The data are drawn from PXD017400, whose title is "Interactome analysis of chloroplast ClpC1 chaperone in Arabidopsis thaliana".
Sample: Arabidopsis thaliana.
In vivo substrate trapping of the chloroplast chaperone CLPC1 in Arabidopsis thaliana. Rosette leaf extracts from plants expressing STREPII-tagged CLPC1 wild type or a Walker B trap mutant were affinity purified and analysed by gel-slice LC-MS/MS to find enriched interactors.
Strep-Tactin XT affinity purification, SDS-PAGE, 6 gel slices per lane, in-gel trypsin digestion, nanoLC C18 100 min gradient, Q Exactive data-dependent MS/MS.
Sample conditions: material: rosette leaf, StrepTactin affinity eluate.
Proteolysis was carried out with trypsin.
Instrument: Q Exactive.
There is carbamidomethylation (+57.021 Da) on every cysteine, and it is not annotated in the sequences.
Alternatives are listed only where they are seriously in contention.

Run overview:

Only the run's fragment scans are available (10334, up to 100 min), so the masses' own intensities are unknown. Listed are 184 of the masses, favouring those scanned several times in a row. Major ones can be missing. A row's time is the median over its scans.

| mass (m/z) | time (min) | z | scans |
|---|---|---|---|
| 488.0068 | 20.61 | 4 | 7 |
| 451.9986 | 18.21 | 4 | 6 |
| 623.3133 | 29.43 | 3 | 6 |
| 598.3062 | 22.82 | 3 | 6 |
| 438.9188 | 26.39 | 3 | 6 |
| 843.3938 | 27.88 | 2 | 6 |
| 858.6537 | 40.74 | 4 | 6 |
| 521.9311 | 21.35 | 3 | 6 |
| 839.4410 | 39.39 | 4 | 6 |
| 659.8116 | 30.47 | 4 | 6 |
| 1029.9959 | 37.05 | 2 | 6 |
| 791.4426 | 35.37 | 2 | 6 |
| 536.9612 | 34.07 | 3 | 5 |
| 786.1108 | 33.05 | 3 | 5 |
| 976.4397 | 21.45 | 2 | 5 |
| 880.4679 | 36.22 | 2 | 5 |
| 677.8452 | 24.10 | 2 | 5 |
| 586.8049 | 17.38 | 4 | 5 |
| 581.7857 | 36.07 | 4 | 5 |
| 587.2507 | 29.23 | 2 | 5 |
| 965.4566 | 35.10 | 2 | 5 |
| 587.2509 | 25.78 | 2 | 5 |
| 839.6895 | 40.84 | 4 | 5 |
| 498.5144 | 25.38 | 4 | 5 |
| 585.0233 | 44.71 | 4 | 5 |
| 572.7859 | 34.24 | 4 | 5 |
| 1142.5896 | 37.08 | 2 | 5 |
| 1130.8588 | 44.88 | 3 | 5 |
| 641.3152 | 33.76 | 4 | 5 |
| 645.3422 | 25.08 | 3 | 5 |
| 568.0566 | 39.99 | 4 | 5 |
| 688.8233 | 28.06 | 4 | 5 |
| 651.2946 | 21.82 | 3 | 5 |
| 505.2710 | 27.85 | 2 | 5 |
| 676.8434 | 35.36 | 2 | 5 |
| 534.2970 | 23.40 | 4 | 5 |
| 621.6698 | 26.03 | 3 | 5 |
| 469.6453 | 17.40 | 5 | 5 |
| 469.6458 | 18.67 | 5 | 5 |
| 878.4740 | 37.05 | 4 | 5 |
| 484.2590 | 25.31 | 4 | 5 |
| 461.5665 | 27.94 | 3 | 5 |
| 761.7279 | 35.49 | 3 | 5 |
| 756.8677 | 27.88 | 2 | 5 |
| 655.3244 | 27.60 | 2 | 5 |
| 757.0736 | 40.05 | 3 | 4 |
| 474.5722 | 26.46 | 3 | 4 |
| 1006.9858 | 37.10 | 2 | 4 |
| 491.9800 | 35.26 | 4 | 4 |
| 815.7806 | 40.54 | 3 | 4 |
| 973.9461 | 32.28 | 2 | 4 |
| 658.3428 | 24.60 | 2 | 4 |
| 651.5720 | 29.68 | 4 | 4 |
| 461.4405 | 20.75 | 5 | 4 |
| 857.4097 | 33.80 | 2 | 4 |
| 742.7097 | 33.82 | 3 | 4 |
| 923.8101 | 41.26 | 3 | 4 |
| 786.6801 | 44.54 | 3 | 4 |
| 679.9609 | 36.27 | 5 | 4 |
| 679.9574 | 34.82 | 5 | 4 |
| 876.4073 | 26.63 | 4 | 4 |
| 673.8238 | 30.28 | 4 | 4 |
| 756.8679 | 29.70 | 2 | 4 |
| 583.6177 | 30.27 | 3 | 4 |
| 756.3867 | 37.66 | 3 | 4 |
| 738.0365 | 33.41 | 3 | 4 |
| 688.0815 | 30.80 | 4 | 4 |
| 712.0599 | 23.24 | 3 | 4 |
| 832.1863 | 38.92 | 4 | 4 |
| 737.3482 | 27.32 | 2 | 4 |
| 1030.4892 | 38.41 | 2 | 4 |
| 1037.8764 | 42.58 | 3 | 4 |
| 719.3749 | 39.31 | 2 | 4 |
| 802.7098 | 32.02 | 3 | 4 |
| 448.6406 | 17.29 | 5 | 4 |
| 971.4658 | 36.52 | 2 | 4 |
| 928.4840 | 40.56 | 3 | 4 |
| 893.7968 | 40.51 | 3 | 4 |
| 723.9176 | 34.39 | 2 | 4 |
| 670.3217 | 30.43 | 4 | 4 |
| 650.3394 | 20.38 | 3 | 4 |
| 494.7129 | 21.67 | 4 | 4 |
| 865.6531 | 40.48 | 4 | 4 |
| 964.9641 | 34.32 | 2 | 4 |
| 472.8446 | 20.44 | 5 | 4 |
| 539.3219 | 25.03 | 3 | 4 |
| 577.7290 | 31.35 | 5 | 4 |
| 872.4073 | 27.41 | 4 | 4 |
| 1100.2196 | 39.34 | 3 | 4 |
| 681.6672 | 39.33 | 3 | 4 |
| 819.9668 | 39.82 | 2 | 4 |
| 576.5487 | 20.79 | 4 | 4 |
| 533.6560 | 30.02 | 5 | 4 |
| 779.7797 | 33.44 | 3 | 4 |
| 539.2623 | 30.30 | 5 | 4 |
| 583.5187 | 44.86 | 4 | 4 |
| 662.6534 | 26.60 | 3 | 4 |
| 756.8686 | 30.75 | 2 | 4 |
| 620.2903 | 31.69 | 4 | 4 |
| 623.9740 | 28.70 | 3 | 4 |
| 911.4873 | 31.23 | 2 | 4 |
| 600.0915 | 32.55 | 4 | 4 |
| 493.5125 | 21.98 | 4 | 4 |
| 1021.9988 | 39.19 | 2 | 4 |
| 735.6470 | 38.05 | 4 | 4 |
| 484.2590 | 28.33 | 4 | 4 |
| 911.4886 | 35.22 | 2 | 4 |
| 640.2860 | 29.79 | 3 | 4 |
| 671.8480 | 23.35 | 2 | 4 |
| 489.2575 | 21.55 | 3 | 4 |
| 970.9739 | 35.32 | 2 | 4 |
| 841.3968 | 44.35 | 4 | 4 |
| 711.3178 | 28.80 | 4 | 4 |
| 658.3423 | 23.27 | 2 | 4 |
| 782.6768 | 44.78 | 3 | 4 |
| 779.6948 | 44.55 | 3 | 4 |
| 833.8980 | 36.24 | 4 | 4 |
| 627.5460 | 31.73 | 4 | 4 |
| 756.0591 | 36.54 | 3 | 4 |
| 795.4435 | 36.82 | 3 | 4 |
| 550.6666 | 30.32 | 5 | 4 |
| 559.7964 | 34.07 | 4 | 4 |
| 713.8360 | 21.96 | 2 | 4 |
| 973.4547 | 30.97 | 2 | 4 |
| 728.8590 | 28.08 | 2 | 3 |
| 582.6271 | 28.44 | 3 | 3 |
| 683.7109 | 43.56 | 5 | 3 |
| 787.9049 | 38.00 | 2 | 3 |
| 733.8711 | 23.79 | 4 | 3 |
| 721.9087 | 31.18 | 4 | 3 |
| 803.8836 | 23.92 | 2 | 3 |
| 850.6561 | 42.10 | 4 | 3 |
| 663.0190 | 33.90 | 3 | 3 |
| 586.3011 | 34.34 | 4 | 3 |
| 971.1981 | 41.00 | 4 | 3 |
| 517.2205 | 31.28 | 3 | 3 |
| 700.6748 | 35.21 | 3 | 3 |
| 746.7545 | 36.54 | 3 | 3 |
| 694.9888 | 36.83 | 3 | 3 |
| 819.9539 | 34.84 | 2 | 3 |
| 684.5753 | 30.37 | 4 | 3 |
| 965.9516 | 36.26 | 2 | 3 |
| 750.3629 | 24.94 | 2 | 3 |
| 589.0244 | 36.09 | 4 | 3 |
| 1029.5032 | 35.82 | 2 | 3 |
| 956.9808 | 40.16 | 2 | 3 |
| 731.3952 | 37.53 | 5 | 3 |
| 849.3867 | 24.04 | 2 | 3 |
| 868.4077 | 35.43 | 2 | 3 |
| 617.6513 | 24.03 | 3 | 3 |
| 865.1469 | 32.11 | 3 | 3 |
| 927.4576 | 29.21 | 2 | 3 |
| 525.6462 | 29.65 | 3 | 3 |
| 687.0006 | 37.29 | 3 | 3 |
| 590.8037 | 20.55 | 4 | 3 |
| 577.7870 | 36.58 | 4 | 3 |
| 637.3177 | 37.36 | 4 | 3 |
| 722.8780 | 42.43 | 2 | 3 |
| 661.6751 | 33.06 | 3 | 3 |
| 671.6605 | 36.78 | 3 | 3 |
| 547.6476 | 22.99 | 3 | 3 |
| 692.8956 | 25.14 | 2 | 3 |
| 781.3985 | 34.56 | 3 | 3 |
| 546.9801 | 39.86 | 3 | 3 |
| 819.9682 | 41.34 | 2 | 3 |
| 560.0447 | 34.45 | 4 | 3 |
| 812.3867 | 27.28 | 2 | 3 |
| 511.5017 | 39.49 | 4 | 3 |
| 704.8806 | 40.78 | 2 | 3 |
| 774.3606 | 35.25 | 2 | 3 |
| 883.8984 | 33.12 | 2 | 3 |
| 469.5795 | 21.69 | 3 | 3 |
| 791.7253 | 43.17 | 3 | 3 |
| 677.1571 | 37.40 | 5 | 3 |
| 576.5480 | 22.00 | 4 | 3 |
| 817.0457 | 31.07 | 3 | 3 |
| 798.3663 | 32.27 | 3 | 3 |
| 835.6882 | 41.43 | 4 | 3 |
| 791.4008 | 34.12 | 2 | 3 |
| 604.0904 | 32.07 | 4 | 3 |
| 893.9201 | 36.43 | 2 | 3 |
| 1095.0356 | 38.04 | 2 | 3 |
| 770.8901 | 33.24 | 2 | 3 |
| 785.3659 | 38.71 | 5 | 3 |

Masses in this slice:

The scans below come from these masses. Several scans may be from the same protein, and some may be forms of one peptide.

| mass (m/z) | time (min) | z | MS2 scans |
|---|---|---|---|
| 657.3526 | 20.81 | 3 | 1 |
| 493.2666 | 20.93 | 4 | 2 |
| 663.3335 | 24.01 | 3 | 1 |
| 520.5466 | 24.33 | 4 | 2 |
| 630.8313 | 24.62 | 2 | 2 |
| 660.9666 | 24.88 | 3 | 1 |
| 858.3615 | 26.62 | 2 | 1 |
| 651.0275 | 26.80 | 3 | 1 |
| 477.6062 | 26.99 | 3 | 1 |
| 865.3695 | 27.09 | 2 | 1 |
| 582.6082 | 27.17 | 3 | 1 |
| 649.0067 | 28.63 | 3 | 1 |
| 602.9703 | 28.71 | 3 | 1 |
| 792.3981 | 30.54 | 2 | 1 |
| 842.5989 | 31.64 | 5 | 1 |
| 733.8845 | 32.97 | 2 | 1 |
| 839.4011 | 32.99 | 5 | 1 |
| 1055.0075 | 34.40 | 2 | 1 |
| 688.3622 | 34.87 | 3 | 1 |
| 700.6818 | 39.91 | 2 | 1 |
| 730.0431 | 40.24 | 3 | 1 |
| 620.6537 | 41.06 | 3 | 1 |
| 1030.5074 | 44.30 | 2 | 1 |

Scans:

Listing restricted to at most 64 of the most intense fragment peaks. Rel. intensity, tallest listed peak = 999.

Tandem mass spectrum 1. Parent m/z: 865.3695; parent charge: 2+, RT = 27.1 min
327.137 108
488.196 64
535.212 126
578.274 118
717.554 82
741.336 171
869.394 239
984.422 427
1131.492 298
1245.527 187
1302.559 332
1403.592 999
Labelled peaks:
b2: 327.137
y4: 578.274
y5: 741.336
y6: 869.394
y7: 984.422
y8: 1131.492
y9: 1245.527
y10: 1302.559
y11: 1403.592
Proposed peptide: YYTGNFDQYCQTR[Methyl] (0.85)
Protein: ABC transporter F family member 1 (ABCF1, Q9FJH6)

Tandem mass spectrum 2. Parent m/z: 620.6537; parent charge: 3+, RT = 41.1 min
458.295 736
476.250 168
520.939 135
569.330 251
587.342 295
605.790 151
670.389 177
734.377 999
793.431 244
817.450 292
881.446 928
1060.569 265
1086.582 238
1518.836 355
Labelled peaks:
y4: 458.295
b4: 476.250
y5-H2O: 569.330
y5: 587.342
y6: 734.377
b7: 793.431
y7-CH4SO: 817.450
y7: 881.446
Proposed peptide: AKEFFLGWFM[Oxidation]EPLTK (0.90)
Protein: Myrosinase 2 (TGG2, Q9C5C2)

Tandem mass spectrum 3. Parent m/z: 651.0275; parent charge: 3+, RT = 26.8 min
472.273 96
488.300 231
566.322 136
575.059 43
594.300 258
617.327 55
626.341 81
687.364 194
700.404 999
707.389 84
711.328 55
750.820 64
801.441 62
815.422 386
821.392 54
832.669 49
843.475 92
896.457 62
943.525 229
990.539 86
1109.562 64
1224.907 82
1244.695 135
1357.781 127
Labelled peaks:
y8++: 472.273
b5: 594.300
b11-H2O++: 617.327
b11++: 626.341
y6: 700.404
b6: 707.389
y7: 815.422
y15++: 843.475
y8: 943.525
b9-H2O: 990.539
y11: 1244.695
y12: 1357.781
Proposed peptide: HQSQIITSLKDPDISIR (0.90)
Protein: AP-2 complex subunit alpha-1 (ALPHA-ADR, Q8LPL6) (or a close relative)

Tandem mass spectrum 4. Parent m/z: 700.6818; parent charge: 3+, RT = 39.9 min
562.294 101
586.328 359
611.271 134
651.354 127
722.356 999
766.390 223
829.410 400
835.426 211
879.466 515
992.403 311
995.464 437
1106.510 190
Labelled peaks:
b5: 562.294
y10++: 611.271
int PVHGFL: 651.354
y6: 722.356
b7: 766.390
y7: 835.426
b8: 879.466
y8: 995.464
y9-H2O: 1106.510
Proposed peptide: DLPVHGFLPECLN[Deamidated]GEFVR (0.80)
Protein: Carotenoid 9,10(9',10')-cleavage dioxygenase 1 (CCD1, O65572), if the peptide is right

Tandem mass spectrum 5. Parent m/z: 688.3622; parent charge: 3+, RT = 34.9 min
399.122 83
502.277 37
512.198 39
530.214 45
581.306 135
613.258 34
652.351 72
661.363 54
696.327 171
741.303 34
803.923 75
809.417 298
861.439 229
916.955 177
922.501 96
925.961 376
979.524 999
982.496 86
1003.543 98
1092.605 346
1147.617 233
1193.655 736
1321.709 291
Labelled peaks:
y4: 581.306
y11-H2O++: 652.351
y11++: 661.363
y5: 696.327
y14++: 803.923
y6: 809.417
y15++: 861.439
y16-H2O++: 916.955
y7: 922.501
y16++: 925.961
y8: 979.524
y17++: 982.496
y9: 1092.605
y10: 1193.655
y11: 1321.709
Proposed peptide: VLEDGDLQTLGIIDYDKR (0.99)
Protein: Carotenoid 9,10(9',10')-cleavage dioxygenase 1 (CCD1, O65572)

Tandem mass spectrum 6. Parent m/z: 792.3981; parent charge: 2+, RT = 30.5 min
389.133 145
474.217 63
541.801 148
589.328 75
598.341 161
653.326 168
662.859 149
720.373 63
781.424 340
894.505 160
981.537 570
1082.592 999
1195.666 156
Labelled peaks:
b4: 389.133
y9++: 541.801
y10-H2O++: 589.328
y10++: 598.341
y5: 653.326
y11++: 662.859
y12++: 720.373
y6: 781.424
y7: 894.505
y8: 981.537
y9: 1082.592
y10: 1195.666
Proposed peptide: SGDELTSLKDYVTR (0.99)
Protein: Heat shock protein 90-2 (HSP90-2, P55737) (or a close relative)

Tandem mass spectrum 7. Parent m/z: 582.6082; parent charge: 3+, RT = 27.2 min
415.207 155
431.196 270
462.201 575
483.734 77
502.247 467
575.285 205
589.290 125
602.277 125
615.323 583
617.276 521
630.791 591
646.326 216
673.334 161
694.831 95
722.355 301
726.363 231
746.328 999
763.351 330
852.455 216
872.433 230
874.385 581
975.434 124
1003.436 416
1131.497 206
Labelled peaks:
y3: 415.207
b3: 431.196
y4: 502.247
a4: 589.290
y5: 615.323
b4: 617.276
y6-NH3: 726.363
b5: 746.328
y7: 872.433
b6: 874.385
a7: 975.434
b7: 1003.436
b8: 1131.497
Proposed peptide: [Gln->pyro-Glu]-QYRWEQEQISHMK (0.99)
Protein: ABC transporter F family member 1 (ABCF1, Q9FJH6)

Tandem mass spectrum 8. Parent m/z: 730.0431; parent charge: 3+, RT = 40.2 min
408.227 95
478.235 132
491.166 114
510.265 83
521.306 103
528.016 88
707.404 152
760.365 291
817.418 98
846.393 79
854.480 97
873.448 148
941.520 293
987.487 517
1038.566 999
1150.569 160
Labelled peaks:
y4: 408.227
b4: 478.235
y5: 521.306
y7: 707.404
b7: 760.365
y8: 854.480
b8: 873.448
y9: 941.520
b9: 987.487
y10: 1038.566
b10: 1150.569
Proposed peptide: KFSDPGQLNYPSFSVLFGGK (0.99)
Protein: Subtilisin-like protease SBT1.8 (SBT1.8, Q9ZUF6)

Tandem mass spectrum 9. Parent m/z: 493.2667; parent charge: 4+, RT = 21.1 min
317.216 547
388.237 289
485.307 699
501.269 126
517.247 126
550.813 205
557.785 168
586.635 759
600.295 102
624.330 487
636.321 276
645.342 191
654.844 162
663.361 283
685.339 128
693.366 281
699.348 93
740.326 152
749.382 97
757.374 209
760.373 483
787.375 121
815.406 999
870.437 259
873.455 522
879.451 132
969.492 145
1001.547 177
Labelled peaks:
y3: 317.216
y5: 485.307
int KLDC: 517.247
y10++: 550.813
y16+++: 586.635
y17+++: 624.330
y6: 645.342
b12-NH3++: 654.844
b12++: 663.361
y13++: 693.366
y14-NH3++: 749.382
y7: 760.373
y15++: 815.406
b8: 870.437
y8: 873.455
y16++: 879.451
b9: 969.492
y9: 1001.547
Proposed peptide: VIKDENGNVKLDCPAIGK (0.99)
Protein: Heat shock 70 kDa protein 7, chloroplastic (HSP70-7, Q9LTX9)

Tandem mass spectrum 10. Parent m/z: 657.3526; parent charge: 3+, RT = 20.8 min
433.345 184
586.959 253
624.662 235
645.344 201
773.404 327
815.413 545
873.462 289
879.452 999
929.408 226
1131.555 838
The same neutral mass as scan 9, at another charge and at about the same time. Recurring here: that scan's y6, y8, y15++ and y16++.
Labelled peaks:
y6: 645.344
y15++: 815.413
y8: 873.462
y16++: 879.452
Proposed peptide: VIKDENGNVKLDCPAIGK (0.60)
Protein: Heat shock 70 kDa protein 7, chloroplastic (HSP70-7, Q9LTX9), if the peptide is right

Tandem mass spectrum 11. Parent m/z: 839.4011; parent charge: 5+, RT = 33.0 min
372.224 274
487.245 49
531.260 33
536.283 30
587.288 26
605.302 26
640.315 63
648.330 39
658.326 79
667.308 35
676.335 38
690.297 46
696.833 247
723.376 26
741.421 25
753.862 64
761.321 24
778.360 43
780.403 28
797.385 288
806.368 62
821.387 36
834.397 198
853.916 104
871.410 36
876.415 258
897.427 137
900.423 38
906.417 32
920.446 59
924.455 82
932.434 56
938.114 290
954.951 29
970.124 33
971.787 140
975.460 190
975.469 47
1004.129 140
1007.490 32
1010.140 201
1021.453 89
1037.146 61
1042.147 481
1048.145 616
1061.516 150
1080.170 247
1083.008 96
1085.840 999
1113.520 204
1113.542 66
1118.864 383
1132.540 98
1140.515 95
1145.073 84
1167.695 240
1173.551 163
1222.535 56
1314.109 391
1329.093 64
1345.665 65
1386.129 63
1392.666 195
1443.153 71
Labelled peaks:
y3: 372.224
y4: 487.245
y10++: 531.260
b6-H2O: 587.288
b6: 605.302
b7-H2O: 658.326
b7: 676.335
y13++: 696.833
y6: 723.376
y14++: 753.862
y7: 780.403
y15++: 797.385
y23+++: 806.368
b8-H2O: 821.387
y16++: 853.916
y25+++: 876.415
y17++: 897.427
b9-H2O: 920.446
y9: 924.455
y27+++: 938.114
y28+++: 971.787
y30+++: 1048.145
y10: 1061.516
y21++: 1083.008
y31+++: 1085.840
y32+++: 1118.864
y11: 1132.540
y22++: 1140.515
y25++: 1314.109
y13: 1392.666
Proposed peptide: SALMTTAYVLDNTNAPLHDAADNSLSNPYAHGSGHVDPQK (0.99)
Protein: Subtilisin-like protease SBT1.8 (SBT1.8, Q9ZUF6)

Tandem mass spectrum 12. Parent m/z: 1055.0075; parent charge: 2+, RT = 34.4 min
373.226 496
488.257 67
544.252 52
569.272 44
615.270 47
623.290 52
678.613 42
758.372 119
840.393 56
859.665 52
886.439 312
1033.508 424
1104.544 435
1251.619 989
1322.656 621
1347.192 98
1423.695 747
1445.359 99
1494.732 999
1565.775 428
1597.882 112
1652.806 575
Labelled peaks:
y3: 373.226
b8: 615.270
y7: 758.372
b11-H2O: 840.393
y9: 886.439
y10: 1033.508
y11: 1104.544
y12: 1251.619
y13: 1322.656
y14: 1423.695
y15: 1494.732
y16: 1565.775
y17: 1652.806
Proposed peptide: GAAGAESAATAFAFGAGNVDPTR (0.99)
Protein: Subtilisin-like protease SBT1.1 (SBTI1.1, Q84WS0)

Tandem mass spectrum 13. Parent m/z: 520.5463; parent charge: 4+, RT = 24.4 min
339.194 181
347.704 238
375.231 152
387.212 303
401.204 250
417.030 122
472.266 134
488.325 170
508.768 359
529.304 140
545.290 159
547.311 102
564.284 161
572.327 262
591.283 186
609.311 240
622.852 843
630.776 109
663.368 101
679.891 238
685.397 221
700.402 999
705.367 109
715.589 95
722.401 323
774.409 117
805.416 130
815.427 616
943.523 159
Relative to scan 3, the neutral mass is about 128.10 Da heavier. The peaks in common include that scan's y6, y7, y8 and y8++. Moved by the same mass: scan 3's b5 to 722.401 (b6 here).
Labelled peaks:
y3: 375.231
y8++: 472.266
y4: 488.325
y10++: 572.327
b5: 609.311
y11++: 622.852
y6: 700.402
b6-NH3: 705.367
b6: 722.401
y7: 815.427
y8: 943.523
Proposed peptide: KHQSQIITSLKDPDISIR (0.99)
Protein: AP-2 complex subunit alpha-1 (ALPHA-ADR, Q8LPL6) (or a close relative)

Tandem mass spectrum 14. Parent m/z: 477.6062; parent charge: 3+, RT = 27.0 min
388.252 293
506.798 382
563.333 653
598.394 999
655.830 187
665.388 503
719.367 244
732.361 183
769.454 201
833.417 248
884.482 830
Labelled peaks:
y3: 388.252
y9++: 506.798
y10++: 563.333
y5: 598.394
y12++: 665.388
b7: 719.367
y7: 769.454
b8: 833.417
y8: 884.482
Proposed peptide: TGFLKDGNPIQLK (0.99)
Protein: Pyruvate kinase (At5g63680, Q0WN17)

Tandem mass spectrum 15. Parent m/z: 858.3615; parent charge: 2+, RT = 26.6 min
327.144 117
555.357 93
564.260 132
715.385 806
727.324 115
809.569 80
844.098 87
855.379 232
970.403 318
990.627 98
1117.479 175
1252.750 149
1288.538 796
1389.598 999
Relative to scan 1, this peptide measures about 14.02 Da lighter. Moved by the same mass: scan 1's y4 to 564.260, y5 to 727.324, y6 to 855.379, y7 to 970.403, y8 to 1117.479.
Labelled peaks:
y4: 564.260
y5: 727.324
y6: 855.379
y7: 970.403
y8: 1117.479
y10: 1288.538
y11: 1389.598
Proposed peptide: YYTGNFDQYCQTR (0.99)
Protein: ABC transporter F family member 1 (ABCF1, Q9FJH6)

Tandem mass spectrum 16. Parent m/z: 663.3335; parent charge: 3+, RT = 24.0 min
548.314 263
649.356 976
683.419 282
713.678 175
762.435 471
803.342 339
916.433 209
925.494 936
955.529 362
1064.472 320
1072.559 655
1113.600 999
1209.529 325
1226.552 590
Labelled peaks:
y5: 548.314
y6: 649.356
y7: 762.435
b7: 803.342
b8: 916.433
y8: 925.494
y9: 1072.559
b10-NH3: 1209.529
b10: 1226.552
Proposed peptide: MKEGQNDIFYITGESKK (0.90)
Protein: Heat shock protein 90-2 (HSP90-2, P55737) (or a close relative)

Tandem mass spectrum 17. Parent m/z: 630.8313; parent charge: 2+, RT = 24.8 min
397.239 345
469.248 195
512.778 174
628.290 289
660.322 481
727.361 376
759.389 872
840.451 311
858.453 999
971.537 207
Labelled peaks: no assignments
Proposed peptide: no confident match

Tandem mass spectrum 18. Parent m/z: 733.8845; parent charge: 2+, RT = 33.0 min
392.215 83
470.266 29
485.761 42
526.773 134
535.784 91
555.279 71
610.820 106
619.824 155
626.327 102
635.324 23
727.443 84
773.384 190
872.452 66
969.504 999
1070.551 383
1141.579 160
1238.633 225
Labelled peaks:
y4: 392.215
y10-H2O++: 526.773
y10++: 535.784
y5: 555.279
y12-H2O++: 610.820
y12++: 619.824
int PVFAYG: 635.324
y7: 773.384
y8: 872.452
y9: 969.504
y10: 1070.551
y11: 1141.579
y12: 1238.633
Proposed peptide: DLPATPVFAYGTSK (0.99)
Protein: Multicopper oxidase LPR2 (LPR2, Q949X9)

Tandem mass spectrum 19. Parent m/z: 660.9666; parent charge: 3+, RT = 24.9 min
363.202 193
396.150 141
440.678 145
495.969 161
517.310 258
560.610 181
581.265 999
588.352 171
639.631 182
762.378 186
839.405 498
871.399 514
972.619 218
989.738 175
Labelled peaks:
y7++: 363.202
y5: 517.310
y15+++: 581.265
y6: 588.352
precursor-CH4SO+++: 639.631
y15++: 871.399
Proposed peptide: [Gln->pyro-Glu]-QQPGNM[Oxidation]WYHDHAAGLTR (0.90)
Protein: Multicopper oxidase LPR2 (LPR2, Q949X9)

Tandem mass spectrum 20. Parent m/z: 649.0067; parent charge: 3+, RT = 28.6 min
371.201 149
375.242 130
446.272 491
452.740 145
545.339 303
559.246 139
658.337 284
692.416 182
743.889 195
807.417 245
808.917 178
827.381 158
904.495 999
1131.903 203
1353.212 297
Labelled peaks:
y3: 375.242
y4: 446.272
y8++: 452.740
y5: 545.339
y6: 692.416
y14-H2O++: 807.417
y8: 904.495
Proposed peptide: AELEQVKQDPDFVALSR (0.90)
Protein: Lon protease homolog 2, peroxisomal (LON2, O64948)

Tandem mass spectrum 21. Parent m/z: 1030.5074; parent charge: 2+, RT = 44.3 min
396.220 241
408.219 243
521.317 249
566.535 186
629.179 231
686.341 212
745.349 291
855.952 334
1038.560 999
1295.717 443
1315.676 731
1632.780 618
Relative to scan 8, the neutral mass is about 128.11 Da lighter. Recurring here: scan 8's y4, y5 and y10. Shifted by that mass: scan 8's b8 to 745.349 (b7 here).
Labelled peaks:
y4: 408.219
y5: 521.317
b7: 745.349
y16++: 855.952
y10: 1038.560
y12: 1315.676
Proposed peptide: FSDPGQLNYPSFSVLFGGK (0.90)
Protein: Subtilisin-like protease SBT1.8 (SBT1.8, Q9ZUF6)

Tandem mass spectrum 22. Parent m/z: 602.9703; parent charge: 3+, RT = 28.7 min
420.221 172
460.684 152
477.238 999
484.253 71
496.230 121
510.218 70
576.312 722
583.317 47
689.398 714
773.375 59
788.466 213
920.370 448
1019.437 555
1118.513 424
Labelled peaks:
y4: 420.221
b8++: 460.684
y5: 477.238
b9++: 510.218
y6: 576.312
y7: 689.398
y8: 788.466
b8: 920.370
b9: 1019.437
b10: 1118.513
Proposed peptide: MDKN[Deamidated]SIDDVVLVGGSTR (0.80)
Protein: Heat shock 70 kDa protein 3 (HSP70-3, O65719), if the peptide is right

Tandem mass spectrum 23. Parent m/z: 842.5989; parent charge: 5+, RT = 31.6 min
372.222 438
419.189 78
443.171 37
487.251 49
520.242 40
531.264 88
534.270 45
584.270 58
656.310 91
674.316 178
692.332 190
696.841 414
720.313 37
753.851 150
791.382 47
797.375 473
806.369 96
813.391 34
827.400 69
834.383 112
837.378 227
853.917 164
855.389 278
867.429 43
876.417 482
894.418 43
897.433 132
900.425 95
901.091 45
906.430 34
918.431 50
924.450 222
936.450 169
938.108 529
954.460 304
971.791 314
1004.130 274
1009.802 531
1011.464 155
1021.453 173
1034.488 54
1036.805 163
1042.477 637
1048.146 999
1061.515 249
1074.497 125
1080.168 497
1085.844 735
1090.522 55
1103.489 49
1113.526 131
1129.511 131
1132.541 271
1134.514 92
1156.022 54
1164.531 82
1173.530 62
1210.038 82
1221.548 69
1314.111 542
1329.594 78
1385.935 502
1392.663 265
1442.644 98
Relative to scan 11, this peptide measures about 15.99 Da heavier. Shared peaks include that scan's y17++, y23+++, y25++, y25+++, y27+++, y28+++, y30+++ and y31+++. Shifted by that mass: that scan's b7 to 692.332.
Labelled peaks:
y3: 372.222
b4: 419.189
y4: 487.251
b5: 520.242
y10++: 531.264
int PLHDA: 534.270
b7-H2O: 674.316
b7: 692.332
y13++: 696.841
y14++: 753.851
y15++: 797.375
y23+++: 806.369
a8: 827.400
b8-H2O: 837.378
y16++: 853.917
b8: 855.389
y8: 867.429
y25+++: 876.417
y17++: 897.433
y9-H2O: 906.430
y9: 924.450
b9-H2O: 936.450
y27+++: 938.108
b9: 954.460
y28+++: 971.791
y29+++: 1009.802
y30+++: 1048.146
y10: 1061.515
y21-NH3++: 1074.497
y31+++: 1085.844
y11: 1132.541
y25++: 1314.111
y13: 1392.663
Proposed peptide: SALM[Oxidation]TTAYVLDNTNAPLHDAADNSLSNPYAHGSGHVDPQK (0.99)
Protein: Subtilisin-like protease SBT1.8 (SBT1.8, Q9ZUF6)

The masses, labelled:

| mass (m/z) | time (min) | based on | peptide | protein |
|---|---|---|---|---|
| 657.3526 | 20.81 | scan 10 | VIKDENGNVKLDCPAIGK (uncertain) | HSP70-7, if the peptide is right |
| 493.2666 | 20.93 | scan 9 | VIKDENGNVKLDCPAIGK | HSP70-7 |
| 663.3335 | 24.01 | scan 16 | MKEGQNDIFYITGESKK | HSP90-2 (or a close relative) |
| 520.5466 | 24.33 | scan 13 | KHQSQIITSLKDPDISIR | ALPHA-ADR (or a close relative) |
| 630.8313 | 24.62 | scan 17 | unassigned | - |
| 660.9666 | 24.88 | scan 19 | [Gln->pyro-Glu]-QQPGNM[Oxidation]WYHDHAAGLTR | LPR2 |
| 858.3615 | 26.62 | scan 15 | YYTGNFDQYCQTR | ABCF1 |
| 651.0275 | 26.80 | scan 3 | HQSQIITSLKDPDISIR | ALPHA-ADR (or a close relative) |
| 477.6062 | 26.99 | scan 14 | TGFLKDGNPIQLK | Pyruvate kinase (Q0WN17) |
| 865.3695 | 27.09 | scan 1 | YYTGNFDQYCQTR[Methyl] | ABCF1 |
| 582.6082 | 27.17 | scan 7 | [Gln->pyro-Glu]-QYRWEQEQISHMK | ABCF1 |
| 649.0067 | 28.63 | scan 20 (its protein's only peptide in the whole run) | AELEQVKQDPDFVALSR | LON2 (rests on one peptide) |
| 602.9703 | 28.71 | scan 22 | MDKN[Deamidated]SIDDVVLVGGSTR (uncertain) | HSP70-3, if the peptide is right |
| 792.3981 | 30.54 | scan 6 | SGDELTSLKDYVTR | HSP90-2 (or a close relative) |
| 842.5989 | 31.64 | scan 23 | SALM[Oxidation]TTAYVLDNTNAPLHDAADNSLSNPYAHGSGHVDPQK | SBT1.8 |
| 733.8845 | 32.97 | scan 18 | DLPATPVFAYGTSK | LPR2 |
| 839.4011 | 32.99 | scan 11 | SALMTTAYVLDNTNAPLHDAADNSLSNPYAHGSGHVDPQK | SBT1.8 |
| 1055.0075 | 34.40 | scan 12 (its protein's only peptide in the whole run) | GAAGAESAATAFAFGAGNVDPTR | SBTI1.1 (rests on one peptide) |
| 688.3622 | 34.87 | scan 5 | VLEDGDLQTLGIIDYDKR | CCD1 |
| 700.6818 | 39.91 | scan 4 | DLPVHGFLPECLN[Deamidated]GEFVR (uncertain) | CCD1, if the peptide is right |
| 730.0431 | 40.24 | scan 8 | KFSDPGQLNYPSFSVLFGGK | SBT1.8 |
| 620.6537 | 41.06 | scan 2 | AKEFFLGWFM[Oxidation]EPLTK | TGG2 |
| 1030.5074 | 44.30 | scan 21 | FSDPGQLNYPSFSVLFGGK | SBT1.8 |

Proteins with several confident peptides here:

- Scans 1, 7 and 15: 2 peptides of ABC transporter F family member 1 (ABCF1, Q9FJH6). These scans cover residues 289-301 and 311-323 of its 595 residues.
- Scans 3 and 13: 2 peptides of AP-2 complex subunit alpha-1 (ALPHA-ADR, Q8LPL6). These scans cover residues 358-375 of its 1012 residues. Each could also come from a close relative.
- Scans 6 and 16: 2 peptides of Heat shock protein 90-2 (HSP90-2, P55737). These scans cover residues 441-471 of its 699 residues. Each could also come from a close relative.
- Scans 8, 11, 21 and 23: 3 peptides of Subtilisin-like protease SBT1.8 (SBT1.8, Q9ZUF6). These scans cover residues 563-602 and 645-664 of its 754 residues.
- Scans 18 and 19: 2 peptides of Multicopper oxidase LPR2 (LPR2, Q949X9). These scans cover residues 84-97 and 190-206 of its 581 residues.